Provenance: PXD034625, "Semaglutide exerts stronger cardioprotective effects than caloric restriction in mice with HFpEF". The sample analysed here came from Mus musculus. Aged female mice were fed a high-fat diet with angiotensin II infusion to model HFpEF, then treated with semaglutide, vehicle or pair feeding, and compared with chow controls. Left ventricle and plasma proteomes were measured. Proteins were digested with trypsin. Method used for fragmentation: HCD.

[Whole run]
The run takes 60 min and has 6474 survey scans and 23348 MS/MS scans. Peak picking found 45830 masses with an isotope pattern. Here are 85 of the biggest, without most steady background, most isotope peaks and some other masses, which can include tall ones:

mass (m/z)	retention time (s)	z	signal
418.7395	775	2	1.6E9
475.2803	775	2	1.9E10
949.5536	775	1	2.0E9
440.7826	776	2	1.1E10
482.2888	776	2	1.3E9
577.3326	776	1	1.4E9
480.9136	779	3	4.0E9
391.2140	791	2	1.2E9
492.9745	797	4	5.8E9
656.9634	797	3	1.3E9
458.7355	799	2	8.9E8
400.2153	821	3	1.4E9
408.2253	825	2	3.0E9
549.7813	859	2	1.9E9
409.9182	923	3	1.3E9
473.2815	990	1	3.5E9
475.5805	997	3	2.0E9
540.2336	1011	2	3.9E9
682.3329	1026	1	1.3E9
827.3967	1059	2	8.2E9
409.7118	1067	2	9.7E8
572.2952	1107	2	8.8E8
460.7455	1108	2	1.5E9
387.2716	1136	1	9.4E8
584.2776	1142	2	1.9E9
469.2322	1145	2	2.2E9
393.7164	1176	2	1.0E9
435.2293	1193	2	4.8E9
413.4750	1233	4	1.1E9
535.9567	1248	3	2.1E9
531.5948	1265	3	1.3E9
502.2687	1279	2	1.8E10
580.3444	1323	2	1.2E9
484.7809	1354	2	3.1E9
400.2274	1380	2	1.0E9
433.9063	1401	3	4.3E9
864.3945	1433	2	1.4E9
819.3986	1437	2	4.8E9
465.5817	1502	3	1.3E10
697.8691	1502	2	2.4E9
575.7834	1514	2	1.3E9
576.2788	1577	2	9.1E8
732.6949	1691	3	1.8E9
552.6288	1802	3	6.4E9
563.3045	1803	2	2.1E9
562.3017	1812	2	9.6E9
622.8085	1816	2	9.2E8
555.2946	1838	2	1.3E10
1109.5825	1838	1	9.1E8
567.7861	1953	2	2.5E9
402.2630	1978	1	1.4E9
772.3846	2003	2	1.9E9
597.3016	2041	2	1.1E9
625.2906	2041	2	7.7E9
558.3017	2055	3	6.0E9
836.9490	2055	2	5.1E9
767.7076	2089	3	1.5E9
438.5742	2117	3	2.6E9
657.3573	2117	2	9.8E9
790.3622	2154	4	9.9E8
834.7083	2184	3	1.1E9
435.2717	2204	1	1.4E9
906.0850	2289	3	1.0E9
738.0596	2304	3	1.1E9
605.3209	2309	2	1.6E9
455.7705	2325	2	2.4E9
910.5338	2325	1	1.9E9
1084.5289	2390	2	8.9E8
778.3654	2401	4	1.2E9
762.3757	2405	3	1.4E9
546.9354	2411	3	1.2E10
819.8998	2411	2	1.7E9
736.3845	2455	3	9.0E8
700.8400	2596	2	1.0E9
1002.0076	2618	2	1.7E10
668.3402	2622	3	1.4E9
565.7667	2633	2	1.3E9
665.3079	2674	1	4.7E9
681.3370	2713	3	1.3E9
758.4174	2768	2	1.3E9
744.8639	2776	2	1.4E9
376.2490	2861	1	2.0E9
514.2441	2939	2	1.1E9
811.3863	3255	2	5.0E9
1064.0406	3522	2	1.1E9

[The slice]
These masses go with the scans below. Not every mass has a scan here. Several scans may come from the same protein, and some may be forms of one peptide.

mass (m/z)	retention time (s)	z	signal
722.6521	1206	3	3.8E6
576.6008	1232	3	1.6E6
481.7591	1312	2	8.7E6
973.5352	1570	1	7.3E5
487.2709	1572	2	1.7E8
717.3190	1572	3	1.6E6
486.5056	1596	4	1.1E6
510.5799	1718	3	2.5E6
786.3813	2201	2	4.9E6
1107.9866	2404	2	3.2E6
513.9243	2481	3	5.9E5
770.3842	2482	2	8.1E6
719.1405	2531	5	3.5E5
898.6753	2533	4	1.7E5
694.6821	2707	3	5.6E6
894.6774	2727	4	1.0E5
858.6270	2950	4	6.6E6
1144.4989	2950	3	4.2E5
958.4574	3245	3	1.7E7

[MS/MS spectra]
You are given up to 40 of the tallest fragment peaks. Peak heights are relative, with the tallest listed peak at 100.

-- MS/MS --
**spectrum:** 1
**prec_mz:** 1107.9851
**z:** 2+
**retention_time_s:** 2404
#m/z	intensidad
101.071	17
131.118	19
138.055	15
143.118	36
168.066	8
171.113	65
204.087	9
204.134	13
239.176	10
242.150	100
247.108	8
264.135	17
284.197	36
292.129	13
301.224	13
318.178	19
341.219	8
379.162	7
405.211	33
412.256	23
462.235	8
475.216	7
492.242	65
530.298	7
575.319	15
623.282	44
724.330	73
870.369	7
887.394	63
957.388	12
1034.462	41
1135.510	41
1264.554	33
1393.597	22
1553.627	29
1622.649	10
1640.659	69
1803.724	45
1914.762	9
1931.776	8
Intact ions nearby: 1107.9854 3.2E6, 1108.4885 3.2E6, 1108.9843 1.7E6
Candidates, best first: {"AVIQYSC[+57.0215]EETFYTMSSNGK": "very strong"}
Source protein: Mannan-binding lectin serine protease 2 (Masp2, Q91WP0)
Marked peaks: 101.07 immonium Q; 143.12 a2; 171.11 b2; 204.13 y2; 242.15 IQ internal; 264.14 QY-CO internal; 284.20 b3; 292.13 QY internal; 318.18 y3; 341.22 VIQ internal; 379.16 QYS internal; 405.21 y4; 412.26 b4; 475.22 y5-NH3; 492.24 y5; 575.32 b5; 623.28 y6; 724.33 y7; 870.37 y8-NH3; 887.39 y8; 957.39 y16-H2O 2+; 1034.46 y9; 1135.51 y10; 1264.55 y11; 1393.60 y12; 1553.63 y13; 1622.65 y14-H2O; 1640.66 y14; 1803.72 y15; 1914.76 y16-NH3; 1931.78 y16

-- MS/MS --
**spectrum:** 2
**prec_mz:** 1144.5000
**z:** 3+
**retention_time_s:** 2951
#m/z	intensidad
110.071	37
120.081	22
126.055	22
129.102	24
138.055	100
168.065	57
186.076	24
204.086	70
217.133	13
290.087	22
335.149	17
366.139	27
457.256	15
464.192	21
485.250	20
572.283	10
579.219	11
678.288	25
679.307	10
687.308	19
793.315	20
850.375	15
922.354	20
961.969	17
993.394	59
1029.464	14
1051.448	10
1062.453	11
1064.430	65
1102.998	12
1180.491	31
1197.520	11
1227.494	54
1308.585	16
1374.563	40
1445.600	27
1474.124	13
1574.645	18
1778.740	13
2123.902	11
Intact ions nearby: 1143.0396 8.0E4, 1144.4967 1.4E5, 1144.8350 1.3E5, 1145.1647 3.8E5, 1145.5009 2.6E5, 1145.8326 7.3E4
Candidates, best first: {"VTFHSDYSNEKPFTGFEAFYAAEDVDEC[+57.0215]R": "very strong"}
Source protein: Mannan-binding lectin serine protease 2 (Masp2, Q91WP0)
Marked peaks: 110.07 immonium H; 120.08 immonium F; 335.15 y2; 457.26 a4; 464.19 y3; 485.25 b4; 572.28 b5; 579.22 y4; 678.29 y5; 679.31 PFTGFE internal; 687.31 b6; 793.32 y6; 850.38 b7; 922.35 y7; 993.39 y8; 1029.46 b18 2+; 1051.45 b9; 1062.45 y18 2+; 1064.43 y9; 1103.00 b19 2+; 1180.49 b10; 1227.49 y10; 1308.59 b11; 1374.56 y11; 1445.60 y12; 1474.12 y25 2+; 1574.65 y13; 1778.74 y15; 2123.90 y18

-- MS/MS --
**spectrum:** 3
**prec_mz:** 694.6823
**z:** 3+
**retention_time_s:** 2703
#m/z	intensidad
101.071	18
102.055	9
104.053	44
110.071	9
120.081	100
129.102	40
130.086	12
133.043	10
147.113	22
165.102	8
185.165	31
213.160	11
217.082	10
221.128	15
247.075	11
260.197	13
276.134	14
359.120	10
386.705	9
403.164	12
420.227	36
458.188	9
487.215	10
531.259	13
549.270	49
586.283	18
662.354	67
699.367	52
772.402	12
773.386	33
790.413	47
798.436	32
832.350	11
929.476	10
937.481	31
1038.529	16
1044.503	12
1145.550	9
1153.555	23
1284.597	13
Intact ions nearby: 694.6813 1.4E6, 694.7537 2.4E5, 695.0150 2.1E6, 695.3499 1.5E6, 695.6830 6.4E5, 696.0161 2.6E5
Candidates, best first: {"VLKDNEVMDTFQIEC[+57.0215]LK": "very strong"}
Source protein: Mannan-binding lectin serine protease 1 (Masp1, P98064)
Marked peaks: 101.07 immonium Q; 102.06 immonium E; 104.05 immonium M; 120.08 immonium F; 129.10 y1-H2O; 130.09 y1-NH3; 133.04 immonium C(cam); 147.11 y1; 185.17 a2; 213.16 b2; 217.08 DT internal; 247.08 MD internal; 260.20 y2; 276.13 FQ internal; 359.12 DNE internal; 386.71 y6-H2O 2+; 403.16 IEC[+57.0215] internal; 420.23 y3; 458.19 DNEV internal; 487.22 KDNE internal; 531.26 y4-H2O; 549.27 y4; 662.35 y5; 699.37 b6; 772.40 y6-H2O; 773.39 y6-NH3; 790.41 y6; 798.44 b7; 929.48 b8; 937.48 y7; 1038.53 y8; 1044.50 b9; 1145.55 b10; 1153.56 y9; 1284.60 y10

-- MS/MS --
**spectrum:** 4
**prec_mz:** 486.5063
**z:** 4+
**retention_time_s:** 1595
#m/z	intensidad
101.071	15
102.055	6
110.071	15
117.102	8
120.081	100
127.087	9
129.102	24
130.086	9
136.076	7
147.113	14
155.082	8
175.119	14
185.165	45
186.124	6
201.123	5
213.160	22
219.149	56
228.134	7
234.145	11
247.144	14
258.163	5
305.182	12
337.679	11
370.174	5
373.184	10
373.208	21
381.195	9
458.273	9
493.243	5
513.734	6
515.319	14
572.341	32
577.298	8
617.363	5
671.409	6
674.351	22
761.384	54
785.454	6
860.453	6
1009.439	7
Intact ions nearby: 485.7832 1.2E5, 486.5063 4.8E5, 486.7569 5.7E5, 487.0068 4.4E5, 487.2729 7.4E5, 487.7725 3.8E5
Candidates, best first: {"WPEPVFGRLVSPGFPEK via the M+1 peak": "strong"}
Source protein: Mannan-binding lectin serine protease 2 (Masp2, Q91WP0)
Marked peaks: 102.06 immonium E; 120.08 immonium F; 129.10 y1-H2O; 130.09 y1-NH3; 147.11 y1; 337.68 y6 2+; 373.21 y3; 381.20 y7 2+; 577.30 y5; 674.35 y6; 761.38 y7; 860.45 y8

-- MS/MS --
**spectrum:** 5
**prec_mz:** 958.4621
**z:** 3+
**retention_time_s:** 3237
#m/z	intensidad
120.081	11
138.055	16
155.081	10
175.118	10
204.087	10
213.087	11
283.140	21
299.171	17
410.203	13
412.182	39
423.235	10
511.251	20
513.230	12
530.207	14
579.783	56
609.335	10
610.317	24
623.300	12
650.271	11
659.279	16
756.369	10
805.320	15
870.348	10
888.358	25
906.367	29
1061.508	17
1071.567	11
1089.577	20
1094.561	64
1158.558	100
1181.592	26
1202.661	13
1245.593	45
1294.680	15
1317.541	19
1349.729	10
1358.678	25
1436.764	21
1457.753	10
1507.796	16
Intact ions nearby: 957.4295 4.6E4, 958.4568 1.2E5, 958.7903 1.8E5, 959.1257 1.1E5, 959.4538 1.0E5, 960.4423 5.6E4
Candidates, best first: {"ETTDTEQTPGQEVVLSPGTFM[+15.9949]SVTFR": "strong"}
Source protein: Mannan-binding lectin serine protease 1 (Masp1, P98064)
Marked peaks: 120.08 immonium F; 155.08 PG internal; 175.12 y1; 213.09 b2-H2O; 283.14 PGQ internal; 412.18 PGQE internal; 423.24 y3; 511.25 PGQEV internal; 530.21 b5-H2O; 579.78 y10 2+; 609.34 y5; 610.32 PGQEVV internal; 623.30 y11 2+; 756.37 y6; 805.32 b7; 888.36 b8-H2O; 906.37 b8; 1061.51 y9; 1094.56 y10-CH4SO; 1158.56 y10; 1181.59 y11-CH4SO; 1245.59 y11; 1294.68 y12-CH4SO; 1317.54 b12; 1358.68 y12; 1457.75 y13

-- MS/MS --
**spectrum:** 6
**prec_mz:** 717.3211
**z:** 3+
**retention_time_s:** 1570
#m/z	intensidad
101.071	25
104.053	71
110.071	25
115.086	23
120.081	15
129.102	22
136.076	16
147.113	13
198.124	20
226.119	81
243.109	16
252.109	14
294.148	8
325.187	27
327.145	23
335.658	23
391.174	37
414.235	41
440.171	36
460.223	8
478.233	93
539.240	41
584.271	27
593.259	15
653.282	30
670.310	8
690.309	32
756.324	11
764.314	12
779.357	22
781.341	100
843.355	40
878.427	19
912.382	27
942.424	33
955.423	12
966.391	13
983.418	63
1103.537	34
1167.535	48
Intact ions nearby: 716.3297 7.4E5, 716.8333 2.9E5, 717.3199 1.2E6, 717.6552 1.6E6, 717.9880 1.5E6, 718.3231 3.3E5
Candidates, best first: {"HNGMVNQMAPQVSYDPSM[+15.9949]K": "very strong"}
Source protein: Sucrase-isomaltase, intestinal (Mgam, A0A571BF69)
Marked peaks: 101.07 immonium Q; 104.05 immonium M; 110.07 immonium H; 129.10 y1-H2O; 136.08 immonium Y; 147.11 y1; 198.12 PQ-CO internal; 226.12 PQ internal; 243.11 NQ internal; 252.11 b2; 294.15 y2; 325.19 PQV internal; 327.15 b6 2+; 391.17 b7 2+; 414.24 y4-CH4SO; 440.17 b4; 460.22 y4-H2O; 478.23 y4; 539.24 b5; 584.27 y10 2+; 593.26 y5; 653.28 b6; 690.31 PQVSYD internal; 756.32 y6; 764.31 b7-NH3; 779.36 b14 2+; 781.34 b7; 843.36 y7; 878.43 y8-CH4SO; 912.38 b8; 942.42 y8; 955.42 a9; 966.39 b9-NH3; 983.42 b9; 1103.54 y10-CH4SO; 1167.54 y10

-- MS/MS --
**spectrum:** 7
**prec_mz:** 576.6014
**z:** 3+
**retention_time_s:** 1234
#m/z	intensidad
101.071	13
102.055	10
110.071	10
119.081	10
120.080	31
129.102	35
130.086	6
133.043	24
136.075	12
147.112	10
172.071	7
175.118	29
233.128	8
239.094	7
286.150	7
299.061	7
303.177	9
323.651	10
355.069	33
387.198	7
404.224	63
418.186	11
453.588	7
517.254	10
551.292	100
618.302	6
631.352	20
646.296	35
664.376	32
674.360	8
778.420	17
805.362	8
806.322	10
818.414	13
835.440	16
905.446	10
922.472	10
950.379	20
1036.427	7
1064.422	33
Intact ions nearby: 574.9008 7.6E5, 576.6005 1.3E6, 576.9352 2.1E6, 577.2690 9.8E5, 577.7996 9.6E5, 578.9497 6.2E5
Candidates, best first: {"TC[+57.0215]RVEC[+57.0215]SGNLFTQR": "very strong"}
Source protein: Mannan-binding lectin serine protease 1 (Masp1, P98064)
Marked peaks: 101.07 immonium Q; 102.06 immonium E; 120.08 immonium F; 133.04 immonium C(cam); 172.07 GN internal; 175.12 y1; 286.15 y2-NH3; 303.18 y2; 323.65 b5 2+; 387.20 y3-NH3; 404.22 y3; 418.19 b3; 517.25 b4; 551.29 y4; 618.30 a5; 646.30 b5; 664.38 y5; 778.42 y6; 805.36 y13-NH3 2+; 806.32 b6; 818.41 y7-NH3; 835.44 y7; 905.45 y8-NH3; 922.47 y8; 950.38 b8; 1036.43 a9; 1064.42 b9

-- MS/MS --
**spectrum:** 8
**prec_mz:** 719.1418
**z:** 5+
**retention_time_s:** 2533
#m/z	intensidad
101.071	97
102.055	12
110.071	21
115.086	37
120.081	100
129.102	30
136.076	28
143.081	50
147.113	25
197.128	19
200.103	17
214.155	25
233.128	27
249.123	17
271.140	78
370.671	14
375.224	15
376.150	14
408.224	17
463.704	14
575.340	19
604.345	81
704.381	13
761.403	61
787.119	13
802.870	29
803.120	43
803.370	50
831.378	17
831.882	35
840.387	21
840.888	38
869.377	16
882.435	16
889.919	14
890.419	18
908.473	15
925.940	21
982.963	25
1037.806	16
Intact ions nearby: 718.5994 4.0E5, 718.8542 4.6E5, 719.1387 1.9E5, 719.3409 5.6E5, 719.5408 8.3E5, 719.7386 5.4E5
Candidates, best first: {"AAQLPYDVQHADIDYM[+15.9949]DQKKDFTYDPVNFK": "weak"}
Source protein: Sucrase-isomaltase, intestinal (Mgam, A0A571BF69), if the peptide is right
Marked peaks: 101.07 immonium Q; 110.07 immonium H; 115.09 a2; 120.08 immonium F; 129.10 y1-H2O; 136.08 immonium Y; 143.08 b2; 147.11 y1; 271.14 b3; 376.15 PYD internal; 408.22 y3; 604.35 y5; 882.44 y7; 1037.81 y25 3+

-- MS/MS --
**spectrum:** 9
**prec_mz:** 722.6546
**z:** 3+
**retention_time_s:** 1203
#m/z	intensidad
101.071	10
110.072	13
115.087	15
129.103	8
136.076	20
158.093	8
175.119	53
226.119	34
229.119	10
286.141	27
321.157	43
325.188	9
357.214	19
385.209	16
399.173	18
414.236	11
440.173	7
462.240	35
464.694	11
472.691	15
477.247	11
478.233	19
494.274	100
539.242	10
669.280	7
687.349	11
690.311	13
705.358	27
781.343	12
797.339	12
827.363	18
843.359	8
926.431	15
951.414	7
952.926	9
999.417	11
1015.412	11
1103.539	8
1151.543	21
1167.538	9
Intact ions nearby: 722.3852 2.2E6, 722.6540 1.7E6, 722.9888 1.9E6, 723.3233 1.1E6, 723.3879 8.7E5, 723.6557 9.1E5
Against scan 6, the neutral mass is about 16.00 Da heavier. Moved by the same mass, divided by the ion's charge: that scan's b6 to 669.28, b7 to 797.34, b7 2+ to 399.17.
Candidates, best first: {"HNGM[+15.9949]VNQM[+15.9949]APQVSYDPSMK": "strong"}
Source protein: Sucrase-isomaltase, intestinal (Mgam, A0A571BF69)
Marked peaks: 101.07 immonium Q; 110.07 immonium H; 129.10 y1-H2O; 136.08 immonium Y; 325.19 PQV internal; 399.17 b7 2+; 462.24 y4; 472.69 b8 2+; 478.23 QVSY internal; 669.28 b6; 690.31 PQVSYD internal; 797.34 b7; 827.36 y7; 926.43 y8; 951.41 b9-CH4SO; 1015.41 b9; 1151.54 y10

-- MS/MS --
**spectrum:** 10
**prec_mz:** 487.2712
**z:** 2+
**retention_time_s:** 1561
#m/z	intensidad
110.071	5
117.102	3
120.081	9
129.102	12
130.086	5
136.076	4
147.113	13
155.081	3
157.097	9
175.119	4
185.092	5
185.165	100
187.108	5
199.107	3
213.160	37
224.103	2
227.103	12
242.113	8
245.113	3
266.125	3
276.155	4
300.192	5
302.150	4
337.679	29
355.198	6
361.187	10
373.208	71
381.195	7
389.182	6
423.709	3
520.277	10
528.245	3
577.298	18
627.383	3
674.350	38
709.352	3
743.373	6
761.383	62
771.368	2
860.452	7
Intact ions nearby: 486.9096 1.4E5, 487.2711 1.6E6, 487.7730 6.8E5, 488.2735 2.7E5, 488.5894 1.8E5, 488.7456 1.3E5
Candidates, best first: {"LVSPGFPEK": "very strong"}
Source protein: Mannan-binding lectin serine protease 2 (Masp2, Q91WP0)
Marked peaks: 120.08 immonium F; 129.10 y1-H2O; 130.09 y1-NH3; 147.11 y1; 155.08 PG internal; 157.10 SP-CO internal; 185.09 SP internal; 185.17 a2; 187.11 VS internal; 199.11 PE-CO internal; 213.16 b2; 224.10 SPG-H2O internal; 227.10 PE internal; 242.11 SPG internal; 276.16 y2; 300.19 b3; 302.15 PGF internal; 337.68 y6 2+; 355.20 y3-H2O; 373.21 y3; 381.20 y7 2+; 389.18 SPGF internal; 520.28 y4; 528.25 PGFPE internal; 577.30 y5; 674.35 y6; 743.37 y7-H2O; 761.38 y7; 860.45 y8

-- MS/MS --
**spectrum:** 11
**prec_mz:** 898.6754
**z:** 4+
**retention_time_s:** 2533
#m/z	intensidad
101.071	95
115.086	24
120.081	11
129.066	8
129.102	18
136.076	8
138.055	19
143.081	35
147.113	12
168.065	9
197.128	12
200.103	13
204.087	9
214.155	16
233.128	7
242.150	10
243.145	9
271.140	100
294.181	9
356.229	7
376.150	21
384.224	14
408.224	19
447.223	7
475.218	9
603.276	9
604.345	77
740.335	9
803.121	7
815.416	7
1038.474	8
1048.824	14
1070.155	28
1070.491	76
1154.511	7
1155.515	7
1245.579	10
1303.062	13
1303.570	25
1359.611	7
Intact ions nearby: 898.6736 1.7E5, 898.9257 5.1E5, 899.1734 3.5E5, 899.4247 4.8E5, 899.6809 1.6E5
Candidates, best first: {"AAQLPYDVQHADIDYM[+15.9949]DQKKDFTYDPVNFK": "strong"}
Source protein: Sucrase-isomaltase, intestinal (Mgam, A0A571BF69)
Marked peaks: 101.07 immonium Q; 115.09 a2; 120.08 immonium F; 129.10 y1-H2O; 136.08 immonium Y; 143.08 b2; 147.11 y1; 197.13 PV internal; 200.10 AQ internal; 214.16 QL-CO internal; 242.15 QL internal; 243.15 a3; 271.14 b3; 294.18 y2; 356.23 a4; 376.15 PYD internal; 384.22 b4; 408.22 y3; 475.22 PYDV internal; 603.28 PYDVQ internal; 604.35 y5; 740.34 b19 3+; 815.42 y13 2+; 1070.16 y26 3+; 1070.49 y26 3+ 13C; 1245.58 y10

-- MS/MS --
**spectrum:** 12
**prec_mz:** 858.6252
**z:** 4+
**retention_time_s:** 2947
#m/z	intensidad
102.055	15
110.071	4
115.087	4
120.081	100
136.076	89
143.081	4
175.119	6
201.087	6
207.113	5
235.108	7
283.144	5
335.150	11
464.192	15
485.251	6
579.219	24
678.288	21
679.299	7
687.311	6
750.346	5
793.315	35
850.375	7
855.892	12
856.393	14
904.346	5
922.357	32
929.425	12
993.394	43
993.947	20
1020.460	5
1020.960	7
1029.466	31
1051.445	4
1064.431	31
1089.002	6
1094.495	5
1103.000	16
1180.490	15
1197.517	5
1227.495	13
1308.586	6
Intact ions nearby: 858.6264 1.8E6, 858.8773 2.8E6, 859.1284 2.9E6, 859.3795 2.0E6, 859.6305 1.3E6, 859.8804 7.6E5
Same neutral mass as scan 2, at another charge and at about the same time. Recurring here: that scan's y3, y4, y5, y6, y7, y8, y9 and y10.
Candidates, best first: {"VTFHSDYSNEKPFTGFEAFYAAEDVDEC[+57.0215]R": "very strong"}
Source protein: Mannan-binding lectin serine protease 2 (Masp2, Q91WP0)
Marked peaks: 102.06 immonium E; 110.07 immonium H; 115.09 AA-CO internal; 120.08 immonium F; 136.08 immonium Y; 143.08 AA internal; 175.12 y1; 201.09 EA internal; 207.11 YA-CO internal; 235.11 YA internal; 335.15 y2; 464.19 y3; 485.25 b4; 579.22 y4; 678.29 y5; 687.31 b6; 793.32 y6; 850.38 b7; 855.89 b15 2+; 856.39 b15 2+ 13C; 904.35 y7-H2O; 922.36 y7; 929.43 b16 2+; 993.39 y8; 993.95 b17 2+; 1020.46 b18-H2O 2+; 1020.96 b18-NH3 2+; 1029.47 b18 2+; 1051.45 b9; 1064.43 y9; 1094.50 b19-NH3 2+; 1103.00 b19 2+; 1180.49 b10; 1227.50 y10; 1308.59 b11

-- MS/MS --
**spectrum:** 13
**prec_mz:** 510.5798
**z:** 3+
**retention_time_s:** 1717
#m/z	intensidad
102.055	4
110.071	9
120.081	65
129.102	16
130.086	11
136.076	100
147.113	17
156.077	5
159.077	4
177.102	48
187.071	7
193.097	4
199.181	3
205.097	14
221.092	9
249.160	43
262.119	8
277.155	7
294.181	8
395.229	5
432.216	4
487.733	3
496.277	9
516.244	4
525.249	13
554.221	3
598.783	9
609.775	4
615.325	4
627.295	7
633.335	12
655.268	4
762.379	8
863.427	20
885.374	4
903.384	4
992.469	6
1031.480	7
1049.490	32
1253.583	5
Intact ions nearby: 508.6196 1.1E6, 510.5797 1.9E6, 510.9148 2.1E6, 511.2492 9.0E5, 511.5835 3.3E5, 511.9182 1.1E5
Candidates, best first: {"IYGFGETEHTTFK": "very strong"}
Source protein: Sucrase-isomaltase, intestinal (Mgam, A0A571BF69)
Marked peaks: 102.06 immonium E; 110.07 immonium H; 120.08 immonium F; 129.10 y1-H2O; 130.09 y1-NH3; 136.08 immonium Y; 147.11 y1; 159.08 GE-CO internal; 177.10 GF-CO internal; 187.07 GE internal; 193.10 YG-CO internal; 205.10 GF internal; 221.09 YG internal; 249.16 a2; 262.12 GFG internal; 277.16 b2; 294.18 y2; 395.23 y3; 432.22 y7 2+; 487.73 y8-H2O 2+; 496.28 y4; 516.24 y9-H2O 2+; 525.25 y9 2+; 598.78 y10 2+; 609.78 b11-H2O 2+; 615.33 y5-H2O; 627.30 y11 2+; 633.34 y5; 762.38 y6; 863.43 y7; 992.47 y8; 1031.48 y9-H2O; 1049.49 y9; 1253.58 y11

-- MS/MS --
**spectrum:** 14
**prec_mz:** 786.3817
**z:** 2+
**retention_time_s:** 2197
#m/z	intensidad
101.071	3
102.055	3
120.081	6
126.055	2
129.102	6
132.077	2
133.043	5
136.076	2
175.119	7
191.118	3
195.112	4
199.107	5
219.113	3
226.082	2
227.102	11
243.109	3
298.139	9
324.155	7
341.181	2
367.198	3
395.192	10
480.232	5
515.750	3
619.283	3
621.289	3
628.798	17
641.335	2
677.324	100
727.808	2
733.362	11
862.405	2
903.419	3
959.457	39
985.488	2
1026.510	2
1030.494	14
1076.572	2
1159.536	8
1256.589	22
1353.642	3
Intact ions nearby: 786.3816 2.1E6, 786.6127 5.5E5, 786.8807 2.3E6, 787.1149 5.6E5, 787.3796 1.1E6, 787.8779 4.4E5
Candidates, best first: {"FAPPEAPEPW[+31.9898]SGVR": "strong"}
Source protein: Carboxylic ester hydrolase (Ces2g, E9PV38) (or a close relative)
Marked peaks: 102.06 immonium E; 120.08 immonium F; 175.12 y1; 191.12 a2; 195.11 PP internal; 199.11 PE-CO internal; 219.11 b2; 227.10 PE internal; 298.14 PEA internal; 324.16 PPE internal; 395.19 APPE internal; 480.23 y8 2+; 515.75 y9 2+; 619.28 y5-NH3; 621.29 PPEAPE internal; 628.80 y11 2+; 677.32 y12 2+; 733.36 y6; 862.41 y7; 959.46 y8; 1030.49 y9; 1159.54 y10; 1256.59 y11; 1353.64 y12

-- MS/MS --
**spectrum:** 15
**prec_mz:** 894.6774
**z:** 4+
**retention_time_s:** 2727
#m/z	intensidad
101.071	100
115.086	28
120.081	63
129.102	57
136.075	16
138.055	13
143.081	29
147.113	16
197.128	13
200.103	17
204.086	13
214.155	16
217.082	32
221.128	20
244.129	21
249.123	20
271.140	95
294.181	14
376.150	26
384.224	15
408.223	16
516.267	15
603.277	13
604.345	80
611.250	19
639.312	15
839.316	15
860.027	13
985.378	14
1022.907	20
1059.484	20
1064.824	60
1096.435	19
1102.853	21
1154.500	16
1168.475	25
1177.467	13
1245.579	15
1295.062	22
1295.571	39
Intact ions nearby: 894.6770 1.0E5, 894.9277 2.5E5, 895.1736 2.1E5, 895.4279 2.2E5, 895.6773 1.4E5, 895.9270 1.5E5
Relative to scan 11, this peptide measures about 15.99 Da lighter. Shared peaks include that scan's b2, b3, b4, y1, y2, y3, y5 and y10. Shifted by that mass, divided by the ion's charge: that scan's y26 3+ to 1064.82.
Candidates, best first: {"AAQLPYDVQHADIDYMDQKKDFTYDPVNFK": "strong"}
Source protein: Sucrase-isomaltase, intestinal (Mgam, A0A571BF69)
Marked peaks: 101.07 immonium Q; 115.09 a2; 120.08 immonium F; 129.10 y1-H2O; 136.08 immonium Y; 143.08 b2; 147.11 y1; 197.13 PV internal; 200.10 AQ internal; 221.13 FT-CO internal; 244.13 KD internal; 249.12 FT internal; 271.14 b3; 294.18 y2; 376.15 PYD internal; 384.22 b4; 408.22 y3; 603.28 PYDVQ internal; 604.35 y5; 1064.82 y26 3+; 1245.58 y10

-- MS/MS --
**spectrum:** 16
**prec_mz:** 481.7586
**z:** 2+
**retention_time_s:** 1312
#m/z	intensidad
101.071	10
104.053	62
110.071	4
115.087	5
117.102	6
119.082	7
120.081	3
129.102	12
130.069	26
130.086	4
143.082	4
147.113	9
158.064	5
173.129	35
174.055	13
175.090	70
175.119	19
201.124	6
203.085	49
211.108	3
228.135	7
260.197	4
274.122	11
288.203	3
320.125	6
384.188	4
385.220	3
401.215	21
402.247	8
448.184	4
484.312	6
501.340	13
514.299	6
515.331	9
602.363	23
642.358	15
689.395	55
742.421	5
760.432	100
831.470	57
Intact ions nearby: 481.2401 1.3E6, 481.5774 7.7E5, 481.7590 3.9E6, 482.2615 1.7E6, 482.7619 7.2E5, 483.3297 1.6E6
Candidates, best first: {"MAASSLNIR": "very strong"}
Source protein: Mannan-binding lectin serine protease 2 (Masp2, Q91WP0)
Marked peaks: 104.05 immonium M; 115.09 AA-CO internal; 143.08 AA internal; 173.13 SL-CO internal; 175.09 a2; 175.12 y1; 201.12 SL internal; 203.09 b2; 228.14 LN internal; 274.12 b3; 288.20 y2; 385.22 y3-NH3; 402.25 y3; 448.18 b5; 515.33 y4; 602.36 y5; 689.40 y6; 742.42 y7-H2O; 760.43 y7; 831.47 y8

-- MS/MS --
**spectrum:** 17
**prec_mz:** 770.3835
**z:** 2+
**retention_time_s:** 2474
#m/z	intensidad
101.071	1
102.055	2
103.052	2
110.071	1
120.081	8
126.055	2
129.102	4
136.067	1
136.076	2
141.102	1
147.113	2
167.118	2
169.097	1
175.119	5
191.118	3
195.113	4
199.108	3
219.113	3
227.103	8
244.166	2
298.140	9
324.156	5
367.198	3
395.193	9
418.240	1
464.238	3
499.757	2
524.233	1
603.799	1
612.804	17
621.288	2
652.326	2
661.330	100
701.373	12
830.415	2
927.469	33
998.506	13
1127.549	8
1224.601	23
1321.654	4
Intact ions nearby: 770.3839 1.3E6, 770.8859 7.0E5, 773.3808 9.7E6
Compared with scan 14, the neutral mass is about 32.00 Da lighter. Recurring here: scan 14's b2 and y1. Moved by the same mass, divided by the ion's charge: that scan's y6 to 701.37, y7 to 830.42, y8 to 927.47, y8 2+ to 464.24, y9 to 998.51.
Candidates, best first: {"FAPPEAPEPWSGVR": "very strong"}
Source protein: Carboxylic ester hydrolase (Ces2g, E9PV38) (or a close relative)
Marked peaks: 102.06 immonium E; 120.08 immonium F; 141.10 AP-CO internal; 167.12 PP-CO internal; 169.10 AP internal; 175.12 y1; 191.12 a2; 195.11 PP internal; 199.11 PE-CO internal; 219.11 b2; 227.10 PE internal; 298.14 PEA internal; 324.16 PPE internal; 395.19 APPE internal; 418.24 y4; 464.24 y8 2+; 499.76 y9 2+; 524.23 PEAPE internal; 603.80 y11-H2O 2+; 612.80 y11 2+; 621.29 PPEAPE internal; 652.33 y12-H2O 2+; 661.33 y12 2+; 701.37 y6; 830.42 y7; 927.47 y8; 998.51 y9; 1127.55 y10; 1224.60 y11; 1321.65 y12

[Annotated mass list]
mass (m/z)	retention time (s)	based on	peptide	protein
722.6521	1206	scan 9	HNGM[+15.9949]VNQM[+15.9949]APQVSYDPSMK	Mgam
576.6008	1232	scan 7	TC[+57.0215]RVEC[+57.0215]SGNLFTQR	Masp1
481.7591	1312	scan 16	MAASSLNIR	Masp2
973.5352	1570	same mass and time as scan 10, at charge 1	LVSPGFPEK	Masp2
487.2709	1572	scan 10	LVSPGFPEK	Masp2
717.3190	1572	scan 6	HNGMVNQMAPQVSYDPSM[+15.9949]K	Mgam
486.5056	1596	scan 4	WPEPVFGRLVSPGFPEK via the M+1 peak	Masp2
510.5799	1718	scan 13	IYGFGETEHTTFK	Mgam
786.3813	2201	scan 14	FAPPEAPEPW[+31.9898]SGVR	Ces2g (or a close relative)
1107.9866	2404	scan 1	AVIQYSC[+57.0215]EETFYTMSSNGK	Masp2
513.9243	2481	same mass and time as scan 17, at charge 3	FAPPEAPEPWSGVR	Ces2g (or a close relative)
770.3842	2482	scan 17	FAPPEAPEPWSGVR	Ces2g (or a close relative)
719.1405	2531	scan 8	AAQLPYDVQHADIDYM[+15.9949]DQKKDFTYDPVNFK (uncertain)	Mgam, if the peptide is right
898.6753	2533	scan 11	AAQLPYDVQHADIDYM[+15.9949]DQKKDFTYDPVNFK	Mgam
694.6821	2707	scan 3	VLKDNEVMDTFQIEC[+57.0215]LK	Masp1
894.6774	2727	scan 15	AAQLPYDVQHADIDYMDQKKDFTYDPVNFK	Mgam
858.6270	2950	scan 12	VTFHSDYSNEKPFTGFEAFYAAEDVDEC[+57.0215]R	Masp2
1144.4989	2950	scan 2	VTFHSDYSNEKPFTGFEAFYAAEDVDEC[+57.0215]R	Masp2
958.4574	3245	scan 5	ETTDTEQTPGQEVVLSPGTFM[+15.9949]SVTFR	Masp1

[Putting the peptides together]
- Scans 1, 2, 4, 10, 12 and 16: 5 peptides of Mannan-binding lectin serine protease 2 (Masp2, Q91WP0). These scans cover residues 22-38, 115-143, 390-408 and 490-498 of its 685 residues.
- Scans 3, 5 and 7: 3 peptides of Mannan-binding lectin serine protease 1 (Masp1, P98064). These scans cover residues 99-124, 185-198 and 340-356 of its 704 residues.
- Scans 6, 9, 11, 13 and 15: 3 peptides of Sucrase-isomaltase, intestinal (Mgam, A0A571BF69). These scans cover residues 376-405, 1105-1117 and 2680-2698 of its 3616 residues. Scan 8 may belong here too.